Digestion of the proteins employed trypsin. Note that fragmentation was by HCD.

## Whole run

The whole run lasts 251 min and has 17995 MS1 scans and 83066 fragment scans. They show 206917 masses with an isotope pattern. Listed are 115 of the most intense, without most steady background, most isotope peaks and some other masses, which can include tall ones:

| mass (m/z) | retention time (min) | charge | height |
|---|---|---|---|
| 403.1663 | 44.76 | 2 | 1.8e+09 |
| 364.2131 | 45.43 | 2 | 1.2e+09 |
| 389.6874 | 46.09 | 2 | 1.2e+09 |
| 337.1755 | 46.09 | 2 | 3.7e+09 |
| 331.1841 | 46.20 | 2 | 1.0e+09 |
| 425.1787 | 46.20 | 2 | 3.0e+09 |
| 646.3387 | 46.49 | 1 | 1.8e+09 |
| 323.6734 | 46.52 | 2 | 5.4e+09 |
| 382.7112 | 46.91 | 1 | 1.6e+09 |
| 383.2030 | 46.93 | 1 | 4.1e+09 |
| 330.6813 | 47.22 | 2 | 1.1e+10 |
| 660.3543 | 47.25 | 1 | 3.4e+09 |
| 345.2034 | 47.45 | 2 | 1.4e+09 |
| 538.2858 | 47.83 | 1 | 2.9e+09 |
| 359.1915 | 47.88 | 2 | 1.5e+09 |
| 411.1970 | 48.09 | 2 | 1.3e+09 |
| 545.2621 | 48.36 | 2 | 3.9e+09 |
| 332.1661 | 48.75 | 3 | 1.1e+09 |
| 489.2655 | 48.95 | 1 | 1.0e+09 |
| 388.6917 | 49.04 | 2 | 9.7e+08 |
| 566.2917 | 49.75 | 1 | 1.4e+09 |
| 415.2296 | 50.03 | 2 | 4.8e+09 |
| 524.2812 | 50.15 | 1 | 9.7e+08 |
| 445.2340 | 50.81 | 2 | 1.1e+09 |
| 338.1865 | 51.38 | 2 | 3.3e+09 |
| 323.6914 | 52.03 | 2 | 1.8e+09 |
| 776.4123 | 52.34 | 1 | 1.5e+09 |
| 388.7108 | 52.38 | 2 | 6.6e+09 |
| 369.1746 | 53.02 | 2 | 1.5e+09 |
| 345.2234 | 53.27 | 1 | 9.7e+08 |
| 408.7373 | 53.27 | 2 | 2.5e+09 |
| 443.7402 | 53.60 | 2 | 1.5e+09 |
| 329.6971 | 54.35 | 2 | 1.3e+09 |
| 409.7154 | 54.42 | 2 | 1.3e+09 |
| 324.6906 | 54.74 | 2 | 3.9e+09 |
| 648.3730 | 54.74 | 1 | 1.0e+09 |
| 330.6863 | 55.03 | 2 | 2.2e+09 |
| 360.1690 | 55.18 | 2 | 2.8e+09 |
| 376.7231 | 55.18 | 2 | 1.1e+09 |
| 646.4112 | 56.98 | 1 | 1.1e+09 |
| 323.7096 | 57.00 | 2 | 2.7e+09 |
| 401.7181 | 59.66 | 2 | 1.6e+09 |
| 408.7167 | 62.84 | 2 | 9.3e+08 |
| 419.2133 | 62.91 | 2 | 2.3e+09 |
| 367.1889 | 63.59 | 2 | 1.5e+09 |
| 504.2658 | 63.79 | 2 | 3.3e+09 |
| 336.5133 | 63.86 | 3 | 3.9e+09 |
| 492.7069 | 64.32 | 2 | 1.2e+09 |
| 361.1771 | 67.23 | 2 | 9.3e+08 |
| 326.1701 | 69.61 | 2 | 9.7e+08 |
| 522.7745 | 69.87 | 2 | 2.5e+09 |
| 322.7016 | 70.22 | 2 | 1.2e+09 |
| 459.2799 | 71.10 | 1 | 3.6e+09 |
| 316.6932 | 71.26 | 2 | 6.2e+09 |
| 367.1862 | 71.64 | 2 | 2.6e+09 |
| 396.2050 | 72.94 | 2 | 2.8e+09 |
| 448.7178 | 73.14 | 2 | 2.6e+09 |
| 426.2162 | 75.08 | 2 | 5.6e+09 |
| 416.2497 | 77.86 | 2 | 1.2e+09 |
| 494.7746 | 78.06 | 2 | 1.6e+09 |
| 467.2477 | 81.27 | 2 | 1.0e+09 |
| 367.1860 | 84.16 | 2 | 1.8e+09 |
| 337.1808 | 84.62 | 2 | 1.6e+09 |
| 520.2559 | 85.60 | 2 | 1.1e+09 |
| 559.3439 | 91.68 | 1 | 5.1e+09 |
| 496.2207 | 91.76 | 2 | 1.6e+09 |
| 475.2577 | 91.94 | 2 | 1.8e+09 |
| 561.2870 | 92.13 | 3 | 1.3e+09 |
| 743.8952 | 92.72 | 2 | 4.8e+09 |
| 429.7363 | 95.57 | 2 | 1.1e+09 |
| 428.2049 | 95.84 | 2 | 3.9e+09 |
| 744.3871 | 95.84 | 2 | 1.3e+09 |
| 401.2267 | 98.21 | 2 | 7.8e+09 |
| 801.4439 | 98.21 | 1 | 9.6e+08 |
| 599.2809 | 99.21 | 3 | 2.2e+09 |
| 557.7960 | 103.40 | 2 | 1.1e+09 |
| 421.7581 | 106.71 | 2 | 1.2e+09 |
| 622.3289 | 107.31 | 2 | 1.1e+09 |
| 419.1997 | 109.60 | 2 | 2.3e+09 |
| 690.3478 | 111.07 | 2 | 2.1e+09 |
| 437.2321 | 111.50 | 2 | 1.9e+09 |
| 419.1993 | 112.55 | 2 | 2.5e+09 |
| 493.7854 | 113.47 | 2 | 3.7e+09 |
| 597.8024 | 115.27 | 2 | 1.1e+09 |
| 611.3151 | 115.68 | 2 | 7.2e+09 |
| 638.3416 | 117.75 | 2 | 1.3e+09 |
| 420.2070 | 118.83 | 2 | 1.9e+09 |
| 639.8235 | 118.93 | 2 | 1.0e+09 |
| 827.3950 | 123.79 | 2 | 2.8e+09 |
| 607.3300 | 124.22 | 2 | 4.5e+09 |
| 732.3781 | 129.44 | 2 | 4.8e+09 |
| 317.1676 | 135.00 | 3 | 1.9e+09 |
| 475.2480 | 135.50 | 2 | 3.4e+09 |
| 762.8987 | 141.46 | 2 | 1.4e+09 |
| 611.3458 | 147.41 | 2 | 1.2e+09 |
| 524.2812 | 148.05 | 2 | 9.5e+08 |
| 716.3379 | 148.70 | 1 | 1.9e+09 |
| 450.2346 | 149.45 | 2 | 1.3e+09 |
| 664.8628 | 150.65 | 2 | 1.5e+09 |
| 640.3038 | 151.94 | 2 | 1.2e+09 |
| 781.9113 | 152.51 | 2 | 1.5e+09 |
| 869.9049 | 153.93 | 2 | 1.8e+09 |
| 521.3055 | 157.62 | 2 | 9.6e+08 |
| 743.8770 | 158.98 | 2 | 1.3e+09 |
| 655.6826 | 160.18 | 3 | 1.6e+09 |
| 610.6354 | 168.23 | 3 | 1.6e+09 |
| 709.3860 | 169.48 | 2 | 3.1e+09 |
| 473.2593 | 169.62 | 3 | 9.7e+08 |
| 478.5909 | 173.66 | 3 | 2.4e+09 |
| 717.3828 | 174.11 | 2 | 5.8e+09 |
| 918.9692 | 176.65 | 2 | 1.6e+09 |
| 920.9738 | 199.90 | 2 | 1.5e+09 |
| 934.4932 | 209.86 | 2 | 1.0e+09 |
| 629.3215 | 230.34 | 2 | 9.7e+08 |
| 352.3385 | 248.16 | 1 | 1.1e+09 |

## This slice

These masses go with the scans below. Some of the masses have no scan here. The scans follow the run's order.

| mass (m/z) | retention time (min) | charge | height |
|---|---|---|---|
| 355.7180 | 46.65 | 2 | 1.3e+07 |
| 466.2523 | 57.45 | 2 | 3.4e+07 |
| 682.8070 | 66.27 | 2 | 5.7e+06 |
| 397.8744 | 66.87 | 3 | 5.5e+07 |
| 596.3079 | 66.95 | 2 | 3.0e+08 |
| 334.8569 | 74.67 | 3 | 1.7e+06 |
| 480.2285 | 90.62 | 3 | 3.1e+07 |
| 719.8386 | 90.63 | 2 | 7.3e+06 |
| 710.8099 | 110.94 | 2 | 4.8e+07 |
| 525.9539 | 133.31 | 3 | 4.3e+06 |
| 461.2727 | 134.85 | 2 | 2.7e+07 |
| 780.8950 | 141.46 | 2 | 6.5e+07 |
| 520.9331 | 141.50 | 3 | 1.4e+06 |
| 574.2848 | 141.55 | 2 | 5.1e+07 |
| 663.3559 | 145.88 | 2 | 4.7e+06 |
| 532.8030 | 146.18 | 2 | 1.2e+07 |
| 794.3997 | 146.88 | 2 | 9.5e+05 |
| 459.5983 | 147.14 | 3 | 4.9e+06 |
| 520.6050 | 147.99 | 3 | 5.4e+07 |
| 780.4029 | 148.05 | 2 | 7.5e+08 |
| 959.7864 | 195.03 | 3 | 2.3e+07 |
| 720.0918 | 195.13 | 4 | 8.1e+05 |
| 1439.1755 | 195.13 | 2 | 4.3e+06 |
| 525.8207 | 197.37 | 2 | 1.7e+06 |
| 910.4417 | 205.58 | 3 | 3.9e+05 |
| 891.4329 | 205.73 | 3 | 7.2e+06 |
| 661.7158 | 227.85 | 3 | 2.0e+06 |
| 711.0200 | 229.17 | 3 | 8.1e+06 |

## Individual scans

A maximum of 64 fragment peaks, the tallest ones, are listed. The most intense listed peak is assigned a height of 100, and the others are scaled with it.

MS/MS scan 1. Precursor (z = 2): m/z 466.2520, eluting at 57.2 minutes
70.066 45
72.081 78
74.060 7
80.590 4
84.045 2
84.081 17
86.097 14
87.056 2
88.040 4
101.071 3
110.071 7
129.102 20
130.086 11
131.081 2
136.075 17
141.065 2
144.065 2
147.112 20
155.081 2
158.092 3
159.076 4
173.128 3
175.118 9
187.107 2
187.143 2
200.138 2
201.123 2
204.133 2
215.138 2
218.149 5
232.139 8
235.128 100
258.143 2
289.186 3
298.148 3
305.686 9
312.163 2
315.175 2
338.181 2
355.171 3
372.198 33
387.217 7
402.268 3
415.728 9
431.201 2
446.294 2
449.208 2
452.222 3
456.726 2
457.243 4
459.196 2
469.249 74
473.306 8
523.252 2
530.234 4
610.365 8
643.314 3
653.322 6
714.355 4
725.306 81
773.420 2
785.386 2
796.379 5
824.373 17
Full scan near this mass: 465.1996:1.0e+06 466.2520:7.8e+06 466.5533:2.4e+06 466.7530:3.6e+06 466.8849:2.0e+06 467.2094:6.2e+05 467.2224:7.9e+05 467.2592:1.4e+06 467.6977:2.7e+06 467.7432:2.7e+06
Annotation: y1 +K 147.112, y4 +NIV 473.306, y5 +H 610.365, y5 2+ 305.686, y6 +Y 773.420, y6 2+ 387.217, y7 2+ +G 415.728, b2 +TG 159.076, b4 +YH 459.196, b7 +NIV 785.386, y1-H2O 129.102, y1-NH3 130.086, b2-H2O 141.065, a1 74.060, a2 131.081, a4 431.201, prec-H2O 2+ 457.243, V immonium 72.081, K-NH3 immonium 84.081, L/I immonium 86.097, N immonium 87.056, H immonium 110.071, Y immonium 136.075
Ranked matches: {"TGYHNIVK": "leaning, 75%"}

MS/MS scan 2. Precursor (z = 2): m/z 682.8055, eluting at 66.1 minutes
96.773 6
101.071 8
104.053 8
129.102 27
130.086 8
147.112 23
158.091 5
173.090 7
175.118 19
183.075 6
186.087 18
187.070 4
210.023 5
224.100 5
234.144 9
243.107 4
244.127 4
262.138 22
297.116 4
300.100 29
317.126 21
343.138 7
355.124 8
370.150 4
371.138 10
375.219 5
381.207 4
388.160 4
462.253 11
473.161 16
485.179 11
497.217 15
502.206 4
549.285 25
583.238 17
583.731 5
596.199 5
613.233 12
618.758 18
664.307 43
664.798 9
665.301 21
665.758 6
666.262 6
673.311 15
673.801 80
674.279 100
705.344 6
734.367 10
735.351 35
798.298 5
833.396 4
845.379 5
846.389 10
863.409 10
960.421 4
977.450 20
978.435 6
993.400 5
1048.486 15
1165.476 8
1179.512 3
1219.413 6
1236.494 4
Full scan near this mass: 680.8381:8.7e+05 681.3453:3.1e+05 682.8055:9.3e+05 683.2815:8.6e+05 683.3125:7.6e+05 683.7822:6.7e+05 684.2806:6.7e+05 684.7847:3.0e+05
Annotation: y1 +K 147.112, y2 +D 262.138, y3 +I 375.219, y4 +S 462.253, y5 +S 549.285, y6 +N[+0.9840] 664.307, y7 +A 735.351, y8 +Q 863.409, y9 +N 977.450, y10 +A 1048.486, b2 +QG 186.087, b3 +M 317.126, b4 +A 388.160, b5 +N 502.206, y1-H2O 129.102, y1-NH3 130.086, y2-H2O 244.127, y9-NH3 960.421, b3-NH3 300.100, b4-H2O 370.150, b4-NH3 371.138, b5-NH3 485.179, b6-NH3 613.233, a1 101.071, a2 158.091, prec-H2O 2+ 673.801, AN[+0.9840] internal 187.070, NQ internal 243.107, M immonium 104.053
Ranked matches: {"QGMANQAN[+0.9840]SSIDK": "confident, 99%"}

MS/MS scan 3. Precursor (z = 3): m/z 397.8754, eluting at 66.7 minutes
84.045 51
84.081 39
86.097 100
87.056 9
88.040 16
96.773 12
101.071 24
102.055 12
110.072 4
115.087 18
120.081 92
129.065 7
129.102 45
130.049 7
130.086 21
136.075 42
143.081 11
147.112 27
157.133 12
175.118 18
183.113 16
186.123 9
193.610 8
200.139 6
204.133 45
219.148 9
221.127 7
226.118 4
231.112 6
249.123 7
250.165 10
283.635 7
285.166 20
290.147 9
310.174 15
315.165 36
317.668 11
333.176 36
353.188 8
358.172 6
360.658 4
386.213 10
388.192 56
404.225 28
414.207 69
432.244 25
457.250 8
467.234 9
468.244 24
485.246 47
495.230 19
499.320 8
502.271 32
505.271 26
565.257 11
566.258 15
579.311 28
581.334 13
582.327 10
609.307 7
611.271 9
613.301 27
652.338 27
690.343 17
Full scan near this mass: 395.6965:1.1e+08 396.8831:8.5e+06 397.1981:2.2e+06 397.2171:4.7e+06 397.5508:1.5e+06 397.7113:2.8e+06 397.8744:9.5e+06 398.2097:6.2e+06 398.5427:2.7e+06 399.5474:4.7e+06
Annotation: y1 +K 147.112, y2 +G 204.133, y3 +E 333.176, y4 +V 432.244, y5 +F 579.311, b2 +RQ 285.166, b5 +QAE 613.301, y1-H2O 129.102, y1-NH3 130.086, y2-H2O 186.123, y3-H2O 315.165, y6-H2O 690.343, b4-NH3 467.234, E-H2O immonium 84.045, K-NH3 immonium 84.081, Q immonium 101.071, E immonium 102.055, F immonium 120.081
Ranked matches: {"RQQAEFVEGK": "confident, 99%"}

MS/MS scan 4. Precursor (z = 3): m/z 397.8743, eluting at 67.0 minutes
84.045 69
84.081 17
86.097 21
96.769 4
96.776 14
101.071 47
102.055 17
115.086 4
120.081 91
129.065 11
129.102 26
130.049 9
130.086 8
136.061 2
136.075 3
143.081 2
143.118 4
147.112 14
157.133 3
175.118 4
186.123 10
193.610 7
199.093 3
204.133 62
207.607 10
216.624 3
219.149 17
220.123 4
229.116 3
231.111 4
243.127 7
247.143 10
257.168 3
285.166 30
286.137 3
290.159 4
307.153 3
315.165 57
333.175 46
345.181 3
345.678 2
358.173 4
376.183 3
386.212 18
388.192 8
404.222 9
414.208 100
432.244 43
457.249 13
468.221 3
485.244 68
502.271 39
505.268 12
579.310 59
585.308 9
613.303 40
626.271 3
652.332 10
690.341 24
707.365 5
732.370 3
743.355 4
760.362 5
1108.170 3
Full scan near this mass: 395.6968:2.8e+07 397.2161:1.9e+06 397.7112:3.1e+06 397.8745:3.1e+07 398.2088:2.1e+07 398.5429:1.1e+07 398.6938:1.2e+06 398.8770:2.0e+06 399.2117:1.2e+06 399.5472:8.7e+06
The same precursor as scan 3 and at about the same time. Shared peaks include that scan's b2, b5, y1, y2, y3, y4 and y5.
Annotation: y1 +K 147.112, y2 +G 204.133, y3 +E 333.175, y4 +V 432.244, y4 2+ 216.624, y5 +F 579.310, y5 2+ 290.159, b2 +RQ 285.166, b5 +QAE 613.303, b5 2+ 307.153, b6 +F 760.362, y1-H2O 129.102, y1-NH3 130.086, y2-H2O 186.123, y3-H2O 315.165, y6-H2O 690.341, y6-H2O 2+ 345.678, b6-NH3 743.355, a2 257.168, a5 585.308, a6 732.370, FV-CO internal 219.149, VE internal 229.116, FV internal 247.143, VEG internal 286.137, EFV-H2O internal 358.173, EFV internal 376.183, E-H2O immonium 84.045, K-NH3 immonium 84.081, Q immonium 101.071, E immonium 102.055, F immonium 120.081
Ranked matches: {"RQQAEFVEGK": "confident, 99%"}

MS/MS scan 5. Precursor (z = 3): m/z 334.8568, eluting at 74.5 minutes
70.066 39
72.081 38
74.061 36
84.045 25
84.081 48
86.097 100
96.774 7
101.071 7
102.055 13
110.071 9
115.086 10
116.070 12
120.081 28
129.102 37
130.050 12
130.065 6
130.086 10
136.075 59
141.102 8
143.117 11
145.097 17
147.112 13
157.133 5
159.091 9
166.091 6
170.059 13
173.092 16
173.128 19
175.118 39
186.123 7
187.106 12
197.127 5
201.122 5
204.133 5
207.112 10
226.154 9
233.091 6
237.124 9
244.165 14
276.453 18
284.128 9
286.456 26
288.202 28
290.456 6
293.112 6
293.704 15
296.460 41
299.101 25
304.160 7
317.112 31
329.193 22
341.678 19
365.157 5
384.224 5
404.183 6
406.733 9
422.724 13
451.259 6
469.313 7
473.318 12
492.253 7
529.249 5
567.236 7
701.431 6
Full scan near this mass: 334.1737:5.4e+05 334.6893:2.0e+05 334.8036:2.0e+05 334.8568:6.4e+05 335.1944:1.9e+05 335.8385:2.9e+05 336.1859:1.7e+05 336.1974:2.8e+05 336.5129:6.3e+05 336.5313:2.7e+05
Annotation: y1 +R 175.118, y2 +I 288.202, y3 +K[+57.0215] 473.318, y4 2+ +I 293.704, y5 +D 701.431, y7 2+ +AE 451.259, b2 +TA 173.092, y6-H2O 2+ 406.733, a1 74.061, a2 145.097, E-H2O immonium 84.045, L/I immonium 86.097, E immonium 102.055
Ranked matches: {"TAEDIK[+57.0215]IR": "fairly confident, 90%"}

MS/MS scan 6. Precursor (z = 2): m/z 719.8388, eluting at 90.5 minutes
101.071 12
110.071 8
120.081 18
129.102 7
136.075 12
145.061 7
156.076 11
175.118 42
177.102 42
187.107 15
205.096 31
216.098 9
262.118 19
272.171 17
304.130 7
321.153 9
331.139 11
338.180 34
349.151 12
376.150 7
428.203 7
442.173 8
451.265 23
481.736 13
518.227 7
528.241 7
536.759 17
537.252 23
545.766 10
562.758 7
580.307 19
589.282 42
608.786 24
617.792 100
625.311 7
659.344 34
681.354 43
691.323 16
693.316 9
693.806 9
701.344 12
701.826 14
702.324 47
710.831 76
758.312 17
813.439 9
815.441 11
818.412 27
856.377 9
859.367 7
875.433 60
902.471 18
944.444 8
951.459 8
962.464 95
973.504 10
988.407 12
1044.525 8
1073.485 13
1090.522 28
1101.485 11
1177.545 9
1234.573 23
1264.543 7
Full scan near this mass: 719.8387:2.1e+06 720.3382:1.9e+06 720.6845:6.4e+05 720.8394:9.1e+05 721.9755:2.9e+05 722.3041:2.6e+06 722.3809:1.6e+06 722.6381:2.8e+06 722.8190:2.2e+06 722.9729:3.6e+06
Annotation: y1 +R 175.118, y2 +Y 338.180, y3 +I 451.265, y4 +E 580.307, y5 +T 681.354, y6 +H 818.412, y7 +G 875.433, y8 +S 962.464, y8 2+ 481.736, y9 +Q 1090.522, y9 2+ 545.766, y10 +S 1177.545, y10 2+ 589.282, y11 +G 1234.573, y11 2+ 617.792, y12 2+ +F 691.323, b2 +GF 205.096, b3 +G 262.118, b4 +S 349.151, b8 758.312, b9 +T 859.367, b10 +E 988.407, b11 +I 1101.485, b12 +Y 1264.543, y2-NH3 321.153, y9-H2O 2+ 536.759, y9-NH3 2+ 537.252, y11-H2O 2+ 608.786, b4-H2O 331.139, a2 177.102, prec-H2O 2+ 710.831, GS internal 145.061, SQ internal 216.098, Q immonium 101.071, H immonium 110.071, F immonium 120.081, Y immonium 136.075
Ranked matches: {"GFGSQSGHTEIYR": "confident, 99%"}

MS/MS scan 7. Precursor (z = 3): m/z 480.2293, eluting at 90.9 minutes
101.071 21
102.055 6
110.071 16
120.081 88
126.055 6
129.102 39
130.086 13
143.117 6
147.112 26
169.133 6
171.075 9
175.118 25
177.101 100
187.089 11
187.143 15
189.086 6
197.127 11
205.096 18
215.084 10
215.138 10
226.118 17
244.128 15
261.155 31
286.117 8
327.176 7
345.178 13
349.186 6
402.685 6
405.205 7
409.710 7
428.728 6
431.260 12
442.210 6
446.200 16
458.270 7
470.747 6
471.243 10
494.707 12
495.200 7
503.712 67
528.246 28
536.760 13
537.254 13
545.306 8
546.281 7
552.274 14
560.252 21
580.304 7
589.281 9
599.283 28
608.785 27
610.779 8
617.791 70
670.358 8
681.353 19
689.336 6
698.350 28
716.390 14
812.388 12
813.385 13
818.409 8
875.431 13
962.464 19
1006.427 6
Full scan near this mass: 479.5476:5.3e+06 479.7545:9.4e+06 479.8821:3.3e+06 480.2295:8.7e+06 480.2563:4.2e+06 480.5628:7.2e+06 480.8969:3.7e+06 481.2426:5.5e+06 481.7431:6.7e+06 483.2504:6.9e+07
Same neutral mass as scan 6, at another charge and at about the same time. The peaks in common include that scan's y1, y4, y5, y6, y7, y8, y10 2+ and y11 2+.
Annotation: y1 +R 175.118, y4 +EIY 580.304, y5 +T 681.353, y6 +H 818.409, y6 2+ 409.710, y7 +G 875.431, y8 +S 962.464, y10 2+ +SQ 589.281, y11 2+ +G 617.791, b2 +GF 205.096, b10 2+ 494.707, y9-H2O 2+ 536.760, y9-NH3 2+ 537.254, y11-H2O 2+ 608.785, a2 177.101, Q immonium 101.071, E immonium 102.055, H immonium 110.071, F immonium 120.081
Ranked matches: {"GFGSQSGHTEIYR": "confident, 99%"}

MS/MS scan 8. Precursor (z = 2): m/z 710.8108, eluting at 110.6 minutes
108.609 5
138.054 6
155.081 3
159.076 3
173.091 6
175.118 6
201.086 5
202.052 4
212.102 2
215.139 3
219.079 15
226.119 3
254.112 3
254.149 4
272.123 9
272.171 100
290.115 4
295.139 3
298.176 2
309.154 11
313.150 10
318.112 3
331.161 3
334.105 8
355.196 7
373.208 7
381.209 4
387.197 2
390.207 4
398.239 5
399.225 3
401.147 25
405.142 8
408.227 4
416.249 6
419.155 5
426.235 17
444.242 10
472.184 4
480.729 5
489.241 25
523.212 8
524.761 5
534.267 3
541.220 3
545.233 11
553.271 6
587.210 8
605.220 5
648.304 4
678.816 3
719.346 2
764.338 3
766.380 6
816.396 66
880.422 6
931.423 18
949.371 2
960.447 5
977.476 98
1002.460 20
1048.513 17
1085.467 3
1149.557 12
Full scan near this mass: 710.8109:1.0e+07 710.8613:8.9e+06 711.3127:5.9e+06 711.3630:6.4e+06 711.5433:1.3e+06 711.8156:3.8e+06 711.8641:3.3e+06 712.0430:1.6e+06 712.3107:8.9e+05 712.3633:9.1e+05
Annotation: y1 +R 175.118, y2 +P 272.171, y3 +D 387.197, y4 +F 534.267, y5 +N 648.304, y6 +A 719.346, y7 +P 816.396, y8 +D 931.423, y9 +A 1002.460, b2 +EA 201.086, b3 +A 272.123, b4 +M[+15.9949] 419.155, b6 +AD 605.220, b3-H2O 254.112, b4-H2O 401.147, b5-H2O 472.184, b6-CH4SO 541.220, b6-H2O 587.210, a2 173.091, AM[+15.9949] internal 219.079, AAM[+15.9949] internal 290.115, M[+15.9949]AD internal 334.105, AM[+15.9949]AD internal 405.142, PANFD internal 545.233
Ranked matches: {"EAAM[+15.9949]ADPANFDPR": "confident, 99%"}

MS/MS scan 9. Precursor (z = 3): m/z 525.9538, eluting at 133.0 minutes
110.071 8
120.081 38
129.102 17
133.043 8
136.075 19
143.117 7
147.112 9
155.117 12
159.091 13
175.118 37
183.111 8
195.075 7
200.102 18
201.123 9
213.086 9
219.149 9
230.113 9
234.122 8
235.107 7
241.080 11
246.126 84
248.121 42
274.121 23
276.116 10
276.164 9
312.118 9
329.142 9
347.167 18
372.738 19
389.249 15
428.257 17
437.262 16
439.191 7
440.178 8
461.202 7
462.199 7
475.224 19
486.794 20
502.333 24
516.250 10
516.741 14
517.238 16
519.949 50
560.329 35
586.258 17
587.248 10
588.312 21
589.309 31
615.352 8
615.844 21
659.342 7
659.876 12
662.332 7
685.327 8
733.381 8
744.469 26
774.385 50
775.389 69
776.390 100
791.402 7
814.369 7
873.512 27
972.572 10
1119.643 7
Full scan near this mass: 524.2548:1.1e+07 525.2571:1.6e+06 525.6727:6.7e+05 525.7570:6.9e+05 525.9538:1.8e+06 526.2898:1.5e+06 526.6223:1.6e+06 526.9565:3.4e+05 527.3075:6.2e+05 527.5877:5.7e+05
Annotation: y1 +R 175.118, y2 +T 276.164, y3 +L 389.249, y4 +I 502.333, y6 +GK[+57.0215] 744.469, y6 2+ 372.738, y7 +E 873.512, y7 2+ 437.262, y8 +V 972.572, y8 2+ 486.794, y9 +F 1119.643, y9 2+ 560.329, y7-H2O 2+ 428.257, y10-H2O 2+ 615.844, b4-H2O 439.191, b4-NH3 440.178, b5-H2O 586.258, b5-NH3 587.248, b6-H2O 685.327, b7-H2O 814.369, prec-H2O 3+ 519.949, QAE internal 329.142, F immonium 120.081
Ranked matches: {"QQAEFVEGK[+57.0215]ILTR": "leaning, 75%"}

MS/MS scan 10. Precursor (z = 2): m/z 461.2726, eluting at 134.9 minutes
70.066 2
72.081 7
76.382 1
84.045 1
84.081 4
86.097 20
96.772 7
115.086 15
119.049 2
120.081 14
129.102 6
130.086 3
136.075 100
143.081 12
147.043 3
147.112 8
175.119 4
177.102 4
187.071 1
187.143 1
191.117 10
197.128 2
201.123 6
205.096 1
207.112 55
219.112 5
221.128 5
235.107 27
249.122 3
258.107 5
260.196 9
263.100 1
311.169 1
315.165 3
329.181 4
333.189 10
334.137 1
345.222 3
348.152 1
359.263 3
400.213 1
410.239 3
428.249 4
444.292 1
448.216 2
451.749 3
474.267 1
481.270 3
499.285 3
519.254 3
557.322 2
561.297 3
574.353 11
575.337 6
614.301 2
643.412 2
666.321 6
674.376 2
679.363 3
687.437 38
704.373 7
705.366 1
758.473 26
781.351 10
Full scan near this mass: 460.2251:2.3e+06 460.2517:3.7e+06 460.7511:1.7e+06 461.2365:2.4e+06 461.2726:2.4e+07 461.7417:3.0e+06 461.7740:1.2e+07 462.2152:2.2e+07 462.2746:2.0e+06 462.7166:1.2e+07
Annotation: y1 +K 147.112, y2 +L 260.196, y3 +V 359.263, y5 +NT 574.353, y6 +L 687.437, y7 +A 758.473, b2 +YA 235.107, y1-H2O 129.102, y1-NH3 130.086, y5-NH3 557.322, a2 207.112, TV internal 201.123, LNT-H2O internal 311.169, NTV internal 315.165, LNT internal 329.181, LNTV internal 428.249, V immonium 72.081, K-NH3 immonium 84.081, L/I immonium 86.097, Y immonium 136.075
Ranked matches: {"YALNTVLK": "confident, 98%"}

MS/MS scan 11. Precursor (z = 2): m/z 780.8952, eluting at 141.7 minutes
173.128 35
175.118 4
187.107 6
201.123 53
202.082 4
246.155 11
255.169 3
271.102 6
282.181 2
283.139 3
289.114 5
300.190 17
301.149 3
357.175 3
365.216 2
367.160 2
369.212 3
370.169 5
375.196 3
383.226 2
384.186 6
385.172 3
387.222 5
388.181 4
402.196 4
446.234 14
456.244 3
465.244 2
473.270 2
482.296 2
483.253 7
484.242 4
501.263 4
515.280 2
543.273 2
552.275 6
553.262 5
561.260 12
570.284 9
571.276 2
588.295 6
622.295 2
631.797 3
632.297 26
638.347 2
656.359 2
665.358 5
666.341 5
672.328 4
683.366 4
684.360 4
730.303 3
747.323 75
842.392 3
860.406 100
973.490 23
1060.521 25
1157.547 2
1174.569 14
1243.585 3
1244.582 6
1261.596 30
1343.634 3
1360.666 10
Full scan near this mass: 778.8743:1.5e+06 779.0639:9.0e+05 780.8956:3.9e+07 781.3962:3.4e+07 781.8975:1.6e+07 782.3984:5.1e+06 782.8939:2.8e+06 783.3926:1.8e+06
Annotation: y1 +R 175.118, y2 +A 246.155, y3 +E 375.196, y4 +A 446.234, y5 +D 561.260, y6 +A 632.297, y7 +N[+0.9840] 747.323, y8 +I 860.406, y9 +I 973.490, y10 +S 1060.521, y11 +N 1174.569, y12 +S 1261.596, y13 +V 1360.666, b2 +SI 201.123, b3 +V 300.190, b4 +S 387.222, b5 +N 501.263, b6 +S 588.295, y7-NH3 730.303, y8-H2O 842.392, y11-NH3 1157.547, y12-H2O 1243.585, y12-H2O 2+ 622.295, y13-NH3 1343.634, y13-NH3 2+ 672.328, b3-H2O 282.181, b4-H2O 369.212, b5-H2O 483.253, b5-NH3 484.242, b6-H2O 570.284, b7-H2O 683.366, b7-NH3 684.360, a2 173.128, a5 473.270, VS internal 187.107, SN internal 202.082, SNS-H2O internal 271.102, VSN-H2O internal 283.139, SNS internal 289.114, VSN internal 301.149, VSNS internal 388.181, SNSI internal 402.196
Ranked matches: {"SIVSNSIIN[+0.9840]ADAEAR": "confident, 99%"}

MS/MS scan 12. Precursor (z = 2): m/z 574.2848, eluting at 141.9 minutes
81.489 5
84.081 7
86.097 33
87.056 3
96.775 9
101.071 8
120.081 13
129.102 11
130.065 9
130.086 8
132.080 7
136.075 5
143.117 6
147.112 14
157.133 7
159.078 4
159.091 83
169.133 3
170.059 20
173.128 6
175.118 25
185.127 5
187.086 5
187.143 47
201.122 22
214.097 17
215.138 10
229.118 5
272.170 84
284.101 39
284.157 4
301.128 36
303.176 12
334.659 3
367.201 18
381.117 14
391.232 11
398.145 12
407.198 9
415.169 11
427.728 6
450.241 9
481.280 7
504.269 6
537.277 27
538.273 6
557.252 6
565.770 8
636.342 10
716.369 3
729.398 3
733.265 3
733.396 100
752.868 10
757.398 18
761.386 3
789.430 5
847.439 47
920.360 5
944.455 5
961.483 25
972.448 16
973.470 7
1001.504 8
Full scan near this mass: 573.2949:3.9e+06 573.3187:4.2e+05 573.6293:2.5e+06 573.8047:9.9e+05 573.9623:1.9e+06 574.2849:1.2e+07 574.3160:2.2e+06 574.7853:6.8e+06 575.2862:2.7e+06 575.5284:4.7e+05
Annotation: no ion series assigned
Ranked matches: no reliable match

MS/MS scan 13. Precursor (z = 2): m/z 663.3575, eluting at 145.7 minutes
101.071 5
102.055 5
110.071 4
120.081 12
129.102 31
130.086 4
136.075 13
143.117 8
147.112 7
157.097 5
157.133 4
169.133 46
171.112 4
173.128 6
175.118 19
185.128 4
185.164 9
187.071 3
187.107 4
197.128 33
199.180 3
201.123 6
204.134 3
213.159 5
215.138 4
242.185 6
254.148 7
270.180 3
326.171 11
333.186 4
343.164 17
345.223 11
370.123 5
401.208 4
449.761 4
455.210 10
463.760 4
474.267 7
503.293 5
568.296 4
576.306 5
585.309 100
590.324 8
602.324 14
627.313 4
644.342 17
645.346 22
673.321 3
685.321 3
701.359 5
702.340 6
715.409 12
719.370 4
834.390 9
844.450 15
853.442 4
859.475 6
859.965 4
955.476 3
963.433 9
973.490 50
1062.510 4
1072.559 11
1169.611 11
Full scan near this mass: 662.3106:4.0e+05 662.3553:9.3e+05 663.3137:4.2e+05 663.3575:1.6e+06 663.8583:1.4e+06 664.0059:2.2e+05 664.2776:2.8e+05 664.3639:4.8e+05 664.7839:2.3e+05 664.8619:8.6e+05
Annotation: y1 +R 175.118, y3 +GI 345.223, y4 +E 474.267, y5 +Q 602.324, y6 +I 715.409, y7 +E 844.450, y8 +E 973.490, y9 +V 1072.559, y10 +P 1169.611, y10 2+ 585.309, b2 +GV 157.097, b3 +P 254.148, y8-H2O 955.476, y10-H2O 2+ 576.306, a2 129.102, GI-CO internal 143.117, VP-CO internal 169.133, GI internal 171.112, EG internal 187.071, VP internal 197.128, PVE internal 326.171, PVEE internal 455.210, PVEEI internal 568.296, Q immonium 101.071, E immonium 102.055
Ranked matches: {"GVPVEEIQEGIR": "confident, 99%"}

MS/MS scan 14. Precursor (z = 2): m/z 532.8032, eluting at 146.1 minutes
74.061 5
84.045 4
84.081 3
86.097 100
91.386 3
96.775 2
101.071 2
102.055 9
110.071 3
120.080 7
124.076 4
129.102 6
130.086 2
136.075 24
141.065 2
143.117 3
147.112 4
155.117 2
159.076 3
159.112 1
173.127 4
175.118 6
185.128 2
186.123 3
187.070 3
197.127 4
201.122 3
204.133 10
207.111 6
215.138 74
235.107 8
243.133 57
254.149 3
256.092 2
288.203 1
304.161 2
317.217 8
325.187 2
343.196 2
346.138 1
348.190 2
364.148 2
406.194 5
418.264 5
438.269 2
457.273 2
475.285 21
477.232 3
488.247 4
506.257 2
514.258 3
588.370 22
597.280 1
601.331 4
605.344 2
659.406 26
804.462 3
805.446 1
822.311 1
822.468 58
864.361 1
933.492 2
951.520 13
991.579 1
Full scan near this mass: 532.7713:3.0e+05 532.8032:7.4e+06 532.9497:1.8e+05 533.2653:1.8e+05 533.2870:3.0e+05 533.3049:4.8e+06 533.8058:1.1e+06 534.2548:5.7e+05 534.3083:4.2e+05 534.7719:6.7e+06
Annotation: y1 +K 147.112, y2 +G 204.133, y3 +I 317.217, y4 +T 418.264, y5 +G 475.285, y6 +L 588.370, y7 +A 659.406, y8 +Y 822.468, b2 +IE 243.133, b3 +Y 406.194, b4 +A 477.232, y1-H2O 129.102, y1-NH3 130.086, y2-H2O 186.123, y5-H2O 457.273, y8-H2O 804.462, y8-NH3 805.446, y9-H2O 933.492, a2 215.138, GT-H2O internal 141.065, GT internal 159.076, AL internal 185.128, YA-CO internal 207.111, YA internal 235.107, ALGT internal 343.196, EYA-H2O internal 346.138, YAL internal 348.190, EYA internal 364.148, T immonium 74.061, E-H2O immonium 84.045, K-NH3 immonium 84.081, L/I immonium 86.097, E immonium 102.055, Y immonium 136.075
Ranked matches: {"IEYALGTIGK": "confident, 99%"}

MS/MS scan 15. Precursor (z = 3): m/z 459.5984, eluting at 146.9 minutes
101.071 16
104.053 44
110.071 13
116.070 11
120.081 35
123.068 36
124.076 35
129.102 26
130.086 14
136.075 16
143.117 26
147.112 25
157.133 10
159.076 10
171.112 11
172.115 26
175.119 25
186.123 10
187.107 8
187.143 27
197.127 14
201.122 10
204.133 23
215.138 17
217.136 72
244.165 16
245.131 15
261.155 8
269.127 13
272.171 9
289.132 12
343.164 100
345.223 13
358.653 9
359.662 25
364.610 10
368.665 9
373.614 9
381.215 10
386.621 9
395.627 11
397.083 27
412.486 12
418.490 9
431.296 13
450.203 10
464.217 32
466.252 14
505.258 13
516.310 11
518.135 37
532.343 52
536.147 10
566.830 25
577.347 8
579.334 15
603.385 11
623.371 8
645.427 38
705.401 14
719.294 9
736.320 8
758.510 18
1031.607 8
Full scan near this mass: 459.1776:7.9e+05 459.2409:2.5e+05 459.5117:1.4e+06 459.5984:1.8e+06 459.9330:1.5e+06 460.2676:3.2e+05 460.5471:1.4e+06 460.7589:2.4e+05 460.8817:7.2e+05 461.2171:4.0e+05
Annotation: y1 +K 147.112, y3 +K[+57.0215]V 431.296, y4 +T 532.343, y5 +L 645.427, y6 +L 758.510, y9 +GTD 1031.607, y9 2+ 516.310, y10 2+ +T 566.830, y11 2+ +L 623.371, b2 +ML 245.131, y1-H2O 129.102, y1-NH3 130.086, a2 217.136, M immonium 104.053
Ranked matches: {"MLTGTDLLTK[+57.0215]VK": "leaning, 65%", "MLTGTDLLTKVK[+57.0215]": "doubtful, 5%"}
Localization is not certain.

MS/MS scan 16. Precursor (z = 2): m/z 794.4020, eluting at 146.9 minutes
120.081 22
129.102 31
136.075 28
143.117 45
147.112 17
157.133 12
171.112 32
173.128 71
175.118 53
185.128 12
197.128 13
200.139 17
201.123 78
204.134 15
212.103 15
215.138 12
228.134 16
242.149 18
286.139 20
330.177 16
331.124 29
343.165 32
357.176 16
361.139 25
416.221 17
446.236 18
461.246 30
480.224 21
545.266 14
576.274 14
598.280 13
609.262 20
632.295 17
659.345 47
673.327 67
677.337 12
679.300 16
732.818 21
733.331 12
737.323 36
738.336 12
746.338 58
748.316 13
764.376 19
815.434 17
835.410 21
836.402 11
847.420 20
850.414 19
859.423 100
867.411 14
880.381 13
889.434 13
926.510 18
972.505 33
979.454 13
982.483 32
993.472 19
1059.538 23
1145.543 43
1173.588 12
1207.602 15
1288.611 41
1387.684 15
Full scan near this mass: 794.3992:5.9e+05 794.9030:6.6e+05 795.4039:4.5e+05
Against scan 11, this peptide measures about 27.01 Da heavier. Shared peaks include scan 11's b2, y1, y4 and y6. Moved by the same mass: scan 11's y12 to 1288.611, y13 to 1387.684.
Annotation: y1 +R 175.118, y4 +AEA 446.236, y6 +AD 632.295, y7 +N 746.338, y8 +I 859.423, y9 +I 972.505, y10 +S 1059.538, y11 +N 1173.588, y12 +S[+27.9949] 1288.611, y13 +V 1387.684, b2 +SI 201.123, b6-H2O 598.280, a2 173.128
Ranked matches: {"SIVS[+27.9949]NSIINADAEAR": "fairly confident, 90%"}

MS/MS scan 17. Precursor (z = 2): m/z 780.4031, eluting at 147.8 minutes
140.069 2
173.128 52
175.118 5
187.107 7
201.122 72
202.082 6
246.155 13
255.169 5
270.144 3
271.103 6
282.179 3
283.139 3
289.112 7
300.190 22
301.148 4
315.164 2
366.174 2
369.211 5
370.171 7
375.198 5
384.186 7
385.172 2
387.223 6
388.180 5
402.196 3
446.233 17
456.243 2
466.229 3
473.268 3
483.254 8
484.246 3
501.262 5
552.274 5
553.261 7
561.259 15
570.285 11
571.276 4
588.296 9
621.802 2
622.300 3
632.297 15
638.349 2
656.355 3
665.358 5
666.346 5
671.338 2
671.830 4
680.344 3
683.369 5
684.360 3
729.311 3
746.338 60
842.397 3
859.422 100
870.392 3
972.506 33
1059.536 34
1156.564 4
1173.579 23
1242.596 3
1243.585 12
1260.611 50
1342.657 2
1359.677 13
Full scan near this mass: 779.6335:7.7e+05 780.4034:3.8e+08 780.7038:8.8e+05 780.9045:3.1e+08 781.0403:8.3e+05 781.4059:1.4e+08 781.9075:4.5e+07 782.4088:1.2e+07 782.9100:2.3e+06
Compared with scan 11, this peptide measures about 0.98 Da lighter. Recurring here: that scan's b5, b6, y1, y2, y3, y4, y5 and y6. Moved by the same mass: scan 11's y7 to 746.338, y8 to 859.422, y9 to 972.506, y10 to 1059.536, y11 to 1173.579.
Annotation: y1 +R 175.118, y2 +A 246.155, y3 +E 375.198, y4 +A 446.233, y5 +D 561.259, y6 +A 632.297, y7 +N 746.338, y8 +I 859.422, y9 +I 972.506, y10 +S 1059.536, y11 +N 1173.579, y12 +S 1260.611, y13 +V 1359.677, y13 2+ 680.344, b2 +SI 201.122, b3 +V 300.190, b4 +S 387.223, b5 +N 501.262, b6 +S 588.296, y7-NH3 729.311, y8-NH3 842.397, y12-H2O 1242.596, y12-NH3 1243.585, y12-H2O 2+ 621.802, y12-NH3 2+ 622.300, y13-NH3 1342.657, y13-H2O 2+ 671.338, y13-NH3 2+ 671.830, b3-H2O 282.179, b4-H2O 369.211, b5-H2O 483.254, b6-H2O 570.285, b7-H2O 683.369, a2 173.128, a5 473.268, VS internal 187.107, SN internal 202.082, SNS-H2O internal 271.103, VSN-H2O internal 283.139, SNS internal 289.112, VSN internal 301.148, NSI internal 315.164, VSNS internal 388.180, SNSI internal 402.196
Ranked matches: {"SIVSNSIINADAEAR": "confident, 99%"}

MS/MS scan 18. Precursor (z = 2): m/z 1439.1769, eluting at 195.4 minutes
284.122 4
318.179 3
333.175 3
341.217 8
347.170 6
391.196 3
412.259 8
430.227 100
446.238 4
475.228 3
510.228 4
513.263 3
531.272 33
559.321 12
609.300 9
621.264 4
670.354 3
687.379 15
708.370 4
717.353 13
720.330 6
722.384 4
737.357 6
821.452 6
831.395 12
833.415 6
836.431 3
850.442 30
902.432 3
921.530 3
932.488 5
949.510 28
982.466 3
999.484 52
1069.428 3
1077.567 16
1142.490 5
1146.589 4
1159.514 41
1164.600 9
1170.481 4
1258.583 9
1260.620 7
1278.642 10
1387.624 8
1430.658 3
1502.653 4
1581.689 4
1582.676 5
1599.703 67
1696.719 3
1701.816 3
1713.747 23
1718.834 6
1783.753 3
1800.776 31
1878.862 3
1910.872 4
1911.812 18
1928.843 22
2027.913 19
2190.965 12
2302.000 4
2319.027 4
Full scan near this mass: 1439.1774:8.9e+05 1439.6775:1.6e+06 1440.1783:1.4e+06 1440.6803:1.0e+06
Annotation: y3 +GEK 333.175, y4 +P 430.227, y5 +T 531.272, y6 +W 717.353, y7 +N 831.395, y8 +A 902.432, y9 +P 999.484, y10 +C[+57.0215] 1159.514, y11 +V 1258.583, y12 +E 1387.624, y13 +D 1502.653, y14 +P 1599.703, y15 +N 1713.747, y16 +S 1800.776, y17 +Q 1928.843, y18 +V 2027.913, y19 +Y 2190.965, y20 +Q 2319.027, b3 +VLQ 341.217, b5 +AF 559.321, b6 +Q 687.379, b7 +Y 850.442, b8 +V 949.510, b9 +Q 1077.567, b10 +S 1164.600, b11 +N 1278.642, b15 1718.834, b16 +C[+57.0215] 1878.862, y5-H2O 513.263, y9-NH3 982.466, y10-NH3 1142.490, y14-H2O 1581.689, y14-NH3 1582.676, y15-NH3 1696.719, y16-NH3 1783.753, y17-NH3 1911.812, y20-NH3 2302.000, b6-NH3 670.354, b7-NH3 833.415, b8-NH3 932.488, b10-H2O 1146.589, b15-NH3 1701.816, prec-NH3 2+ 1430.658, PGE internal 284.122, QAF internal 347.170, QYV internal 391.196, QAFQ internal 475.228, AFQY internal 510.228
Ranked matches: {"VLQAFQYVQSNPDEVC[+57.0215]PANWTPGEK": "confident, 99%"}

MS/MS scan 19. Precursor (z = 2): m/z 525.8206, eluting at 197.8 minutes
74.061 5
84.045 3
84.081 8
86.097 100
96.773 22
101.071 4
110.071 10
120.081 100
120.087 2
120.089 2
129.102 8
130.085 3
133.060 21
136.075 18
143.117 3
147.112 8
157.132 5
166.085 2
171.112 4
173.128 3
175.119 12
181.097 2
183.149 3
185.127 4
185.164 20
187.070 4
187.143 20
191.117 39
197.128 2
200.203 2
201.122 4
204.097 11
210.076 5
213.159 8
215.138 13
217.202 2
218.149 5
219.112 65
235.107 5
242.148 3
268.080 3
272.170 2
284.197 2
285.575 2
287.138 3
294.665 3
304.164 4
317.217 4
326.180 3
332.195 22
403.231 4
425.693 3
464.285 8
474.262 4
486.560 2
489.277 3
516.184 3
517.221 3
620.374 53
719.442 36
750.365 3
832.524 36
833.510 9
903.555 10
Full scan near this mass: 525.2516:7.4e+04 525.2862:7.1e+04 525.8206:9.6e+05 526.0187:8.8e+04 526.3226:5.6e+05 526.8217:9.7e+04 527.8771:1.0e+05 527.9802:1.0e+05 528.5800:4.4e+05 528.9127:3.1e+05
Annotation: y1 +K 147.112, y2 +A 218.149, y3 +V 317.217, y4 +F 464.285, y6 +GV 620.374, y7 +V 719.442, y8 +L 832.524, y9 +A 903.555, b2 +FA 219.112, b3 +L 332.195, y1-H2O 129.102, y1-NH3 130.085, y2-NH3 201.122, a2 191.117, VA-CO internal 143.117, AL-CO internal 157.132, VA internal 171.112, AL internal 185.127, LV-CO internal 185.164, LV internal 213.159, ALV internal 284.197, GVF internal 304.164, VGVF internal 403.231, K-NH3 immonium 84.081, L/I immonium 86.097, F immonium 120.081
Ranked matches: {"FALVGVFVAK": "confident, 99%"}

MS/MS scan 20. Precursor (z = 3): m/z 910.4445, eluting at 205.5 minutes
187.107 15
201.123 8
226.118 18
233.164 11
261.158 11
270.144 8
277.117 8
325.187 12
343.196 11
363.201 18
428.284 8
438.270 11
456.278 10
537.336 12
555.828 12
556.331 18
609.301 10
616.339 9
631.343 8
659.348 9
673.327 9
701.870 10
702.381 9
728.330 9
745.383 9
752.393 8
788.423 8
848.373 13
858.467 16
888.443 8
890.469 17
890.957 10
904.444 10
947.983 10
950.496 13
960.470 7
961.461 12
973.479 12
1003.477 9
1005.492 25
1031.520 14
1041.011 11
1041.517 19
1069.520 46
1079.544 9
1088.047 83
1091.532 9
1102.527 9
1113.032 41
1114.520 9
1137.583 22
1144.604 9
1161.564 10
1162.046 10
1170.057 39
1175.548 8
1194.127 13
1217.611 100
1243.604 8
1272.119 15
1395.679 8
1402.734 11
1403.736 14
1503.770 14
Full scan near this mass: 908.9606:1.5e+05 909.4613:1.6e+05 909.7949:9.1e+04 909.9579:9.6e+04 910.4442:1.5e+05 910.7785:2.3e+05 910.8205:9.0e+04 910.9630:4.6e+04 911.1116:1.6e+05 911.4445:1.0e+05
Annotation: y5 616.339, y6 +E 745.383, y7 +L 858.467, y8 +D 973.479, y10 +PF 1217.611, y10 2+ 609.301, y11 +K[+57.0215] 1402.734, y11 2+ 701.870, y12 +T 1503.770, y12 2+ 752.393, y14 2+ +YL 890.469, y15 2+ +D 947.983, y16 2+ +D 1005.492, y17 2+ +A 1041.011, y18 2+ +G 1069.520, y19 2+ +S 1113.032, y20 2+ +N 1170.057, y21 2+ +F 1243.604, y22 2+ +G 1272.119, b2 +VS 187.107, b3-H2O 226.118, prec-H2O 3+ 904.444, y17 2+ 13C 1041.517, y11 13C 1403.736
Ranked matches: {"VSGFNSGADDYLTK[+57.0215]PFDLEELQAR": "fairly confident, 90%"}

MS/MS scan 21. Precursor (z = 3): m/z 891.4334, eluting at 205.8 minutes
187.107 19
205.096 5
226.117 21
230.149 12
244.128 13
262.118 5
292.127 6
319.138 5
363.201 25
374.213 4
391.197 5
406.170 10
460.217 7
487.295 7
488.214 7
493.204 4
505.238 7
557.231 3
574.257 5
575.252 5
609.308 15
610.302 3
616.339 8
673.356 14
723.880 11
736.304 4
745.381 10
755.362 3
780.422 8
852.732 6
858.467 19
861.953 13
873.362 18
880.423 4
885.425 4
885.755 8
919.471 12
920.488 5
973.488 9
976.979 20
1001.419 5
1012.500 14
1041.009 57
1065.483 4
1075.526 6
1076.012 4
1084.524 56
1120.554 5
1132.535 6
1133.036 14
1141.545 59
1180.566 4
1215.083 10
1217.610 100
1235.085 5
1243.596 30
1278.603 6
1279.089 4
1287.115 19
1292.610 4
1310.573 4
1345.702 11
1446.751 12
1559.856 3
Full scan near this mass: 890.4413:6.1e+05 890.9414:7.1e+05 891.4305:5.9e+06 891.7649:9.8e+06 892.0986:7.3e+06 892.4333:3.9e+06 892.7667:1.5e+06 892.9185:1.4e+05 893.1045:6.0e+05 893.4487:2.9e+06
Against scan 20, this peptide measures about 57.03 Da lighter. Recurring here: scan 20's b2, y5, y6, y7, y8, y10 and y10 2+. Moved by the same mass, divided by the ion's charge: scan 20's y11 to 1345.702, y11 2+ to 673.356, y12 to 1446.751, y12 2+ to 723.880, y14 2+ to 861.953.
Annotation: y3 +QAR 374.213, y4 +L 487.295, y5 +E 616.339, y6 +E 745.381, y7 +L 858.467, y8 +D 973.488, y9 +F 1120.554, y10 +P 1217.610, y10 2+ 609.308, y11 +K 1345.702, y11 2+ 673.356, y12 +T 1446.751, y12 2+ 723.880, y13 2+ +L 780.422, y14 2+ +Y 861.953, y15 2+ +D 919.471, y16 2+ +D 976.979, y17 2+ +A 1012.500, y18 2+ +G 1041.009, y19 2+ +S 1084.524, y20 2+ +N 1141.545, y21 2+ +F 1215.083, y22 2+ +G 1243.596, y23 2+ +S 1287.115, b2 +VS 187.107, b3 +G 244.128, b4 +F 391.197, b5 +N 505.238, y19-H2O 2+ 1075.526, y19-NH3 2+ 1076.012, y20-H2O 2+ 1132.535, y20-NH3 2+ 1133.036, y22-NH3 2+ 1235.085, y23-NH3 2+ 1278.603, b3-H2O 226.117, b5-NH3 488.214, b6-H2O 574.257, a4 363.201, prec-H2O 3+ 885.425, prec-NH3 3+ 885.755, GF internal 205.096, TK internal 230.149, FN internal 262.118, SGF internal 292.127, GFN internal 319.138, SGFN internal 406.170
Ranked matches: {"VSGFNSGADDYLTKPFDLEELQAR": "confident, 99%"}

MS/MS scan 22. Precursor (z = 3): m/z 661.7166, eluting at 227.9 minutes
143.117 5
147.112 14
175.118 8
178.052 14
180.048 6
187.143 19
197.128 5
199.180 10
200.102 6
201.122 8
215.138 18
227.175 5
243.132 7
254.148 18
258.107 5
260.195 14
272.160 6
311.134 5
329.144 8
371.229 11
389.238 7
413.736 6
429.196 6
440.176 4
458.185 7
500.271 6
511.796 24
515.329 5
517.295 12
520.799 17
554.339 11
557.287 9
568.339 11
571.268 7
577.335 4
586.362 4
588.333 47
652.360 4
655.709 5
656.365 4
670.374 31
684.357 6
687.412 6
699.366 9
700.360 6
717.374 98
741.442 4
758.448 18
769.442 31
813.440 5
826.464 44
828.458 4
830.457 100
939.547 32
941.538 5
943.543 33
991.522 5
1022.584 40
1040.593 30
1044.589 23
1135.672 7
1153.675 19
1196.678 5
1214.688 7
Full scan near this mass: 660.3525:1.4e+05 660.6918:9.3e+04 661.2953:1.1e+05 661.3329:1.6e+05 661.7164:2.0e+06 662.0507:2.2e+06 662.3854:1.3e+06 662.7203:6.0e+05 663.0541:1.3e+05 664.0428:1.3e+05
Annotation: y1 +K 147.112, y2 +L 260.195, y3 +E 389.238, y4 +Q 517.295, y5 +A 588.333, y6 +E 717.374, y7 +L 830.457, y8 +L 943.543, y9 +T 1044.589, y11 +GL 1214.688, b5 557.287, b6 +I 670.374, b7 +V 769.442, b8 +G 826.464, b8 2+ 413.736, b9 +L 939.547, b10 +T 1040.593, b10 2+ 520.799, b11 +L 1153.675, y3-H2O 371.229, y4-NH3 500.271, y6-H2O 699.366, y11-H2O 1196.678, b6-H2O 652.360, b10-H2O 1022.584, b10-H2O 2+ 511.796, b11-H2O 1135.672, b11-H2O 2+ 568.339, a7 741.442, prec-H2O 3+ 655.709, LT-CO internal 187.143, LT-H2O internal 197.128, LL-CO internal 199.180, AQ internal 200.102, LT internal 215.138, LL internal 227.175, LE internal 243.132, GLT-H2O internal 254.148, QE internal 258.107, GLT internal 272.160, EAQ-H2O internal 311.134, EAQ internal 329.144, LAED internal 429.196, EAQE internal 458.185
Ranked matches: {"KLAEDIVGLTLLEAQELK": "confident, 99%"}

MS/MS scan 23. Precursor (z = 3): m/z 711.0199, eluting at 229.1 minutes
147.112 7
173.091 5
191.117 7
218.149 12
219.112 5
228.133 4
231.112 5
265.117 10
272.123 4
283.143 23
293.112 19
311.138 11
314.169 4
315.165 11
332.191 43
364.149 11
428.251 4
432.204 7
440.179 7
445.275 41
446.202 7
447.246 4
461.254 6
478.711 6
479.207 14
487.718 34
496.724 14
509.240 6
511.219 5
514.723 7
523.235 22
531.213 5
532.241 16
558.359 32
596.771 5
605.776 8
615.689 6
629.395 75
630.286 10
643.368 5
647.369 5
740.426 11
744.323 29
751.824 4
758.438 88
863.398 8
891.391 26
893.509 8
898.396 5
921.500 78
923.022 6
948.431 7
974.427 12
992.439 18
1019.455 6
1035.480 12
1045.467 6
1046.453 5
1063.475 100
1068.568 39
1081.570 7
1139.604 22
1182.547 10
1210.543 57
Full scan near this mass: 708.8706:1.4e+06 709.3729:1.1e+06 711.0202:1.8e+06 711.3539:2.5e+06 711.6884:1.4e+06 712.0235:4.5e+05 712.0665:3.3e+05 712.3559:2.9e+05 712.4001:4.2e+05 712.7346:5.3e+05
Annotation: no ion series assigned
Ranked matches: unknown

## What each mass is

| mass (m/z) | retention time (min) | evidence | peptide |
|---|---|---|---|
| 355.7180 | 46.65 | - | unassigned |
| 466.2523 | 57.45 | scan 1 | TGYHNIVK (uncertain) |
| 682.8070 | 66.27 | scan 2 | QGMANQAN[+0.9840]SSIDK |
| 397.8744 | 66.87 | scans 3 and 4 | RQQAEFVEGK |
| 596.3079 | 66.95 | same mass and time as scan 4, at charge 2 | RQQAEFVEGK |
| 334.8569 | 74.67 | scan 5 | TAEDIK[+57.0215]IR |
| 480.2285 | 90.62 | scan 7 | GFGSQSGHTEIYR |
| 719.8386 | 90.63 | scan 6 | GFGSQSGHTEIYR |
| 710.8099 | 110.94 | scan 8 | EAAM[+15.9949]ADPANFDPR |
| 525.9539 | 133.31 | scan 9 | QQAEFVEGK[+57.0215]ILTR (uncertain) |
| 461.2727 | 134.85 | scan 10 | YALNTVLK |
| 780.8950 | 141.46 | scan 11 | SIVSNSIIN[+0.9840]ADAEAR |
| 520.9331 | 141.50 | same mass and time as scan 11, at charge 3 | SIVSNSIIN[+0.9840]ADAEAR |
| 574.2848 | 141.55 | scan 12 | unassigned |
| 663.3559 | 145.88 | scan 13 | GVPVEEIQEGIR |
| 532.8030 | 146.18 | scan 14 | IEYALGTIGK |
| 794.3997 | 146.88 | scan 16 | SIVS[+27.9949]NSIINADAEAR |
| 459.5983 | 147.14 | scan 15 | MLTGTDLLTK[+57.0215]VK (uncertain) |
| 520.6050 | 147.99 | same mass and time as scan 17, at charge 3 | SIVSNSIINADAEAR |
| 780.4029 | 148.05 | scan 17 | SIVSNSIINADAEAR |
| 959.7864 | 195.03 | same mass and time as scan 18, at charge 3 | VLQAFQYVQSNPDEVC[+57.0215]PANWTPGEK |
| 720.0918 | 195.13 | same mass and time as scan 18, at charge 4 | VLQAFQYVQSNPDEVC[+57.0215]PANWTPGEK |
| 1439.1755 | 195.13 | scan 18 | VLQAFQYVQSNPDEVC[+57.0215]PANWTPGEK |
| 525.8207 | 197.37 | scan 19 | FALVGVFVAK |
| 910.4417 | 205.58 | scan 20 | VSGFNSGADDYLTK[+57.0215]PFDLEELQAR |
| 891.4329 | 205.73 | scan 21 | VSGFNSGADDYLTKPFDLEELQAR |
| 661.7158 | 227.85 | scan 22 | KLAEDIVGLTLLEAQELK |
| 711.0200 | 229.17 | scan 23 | unassigned |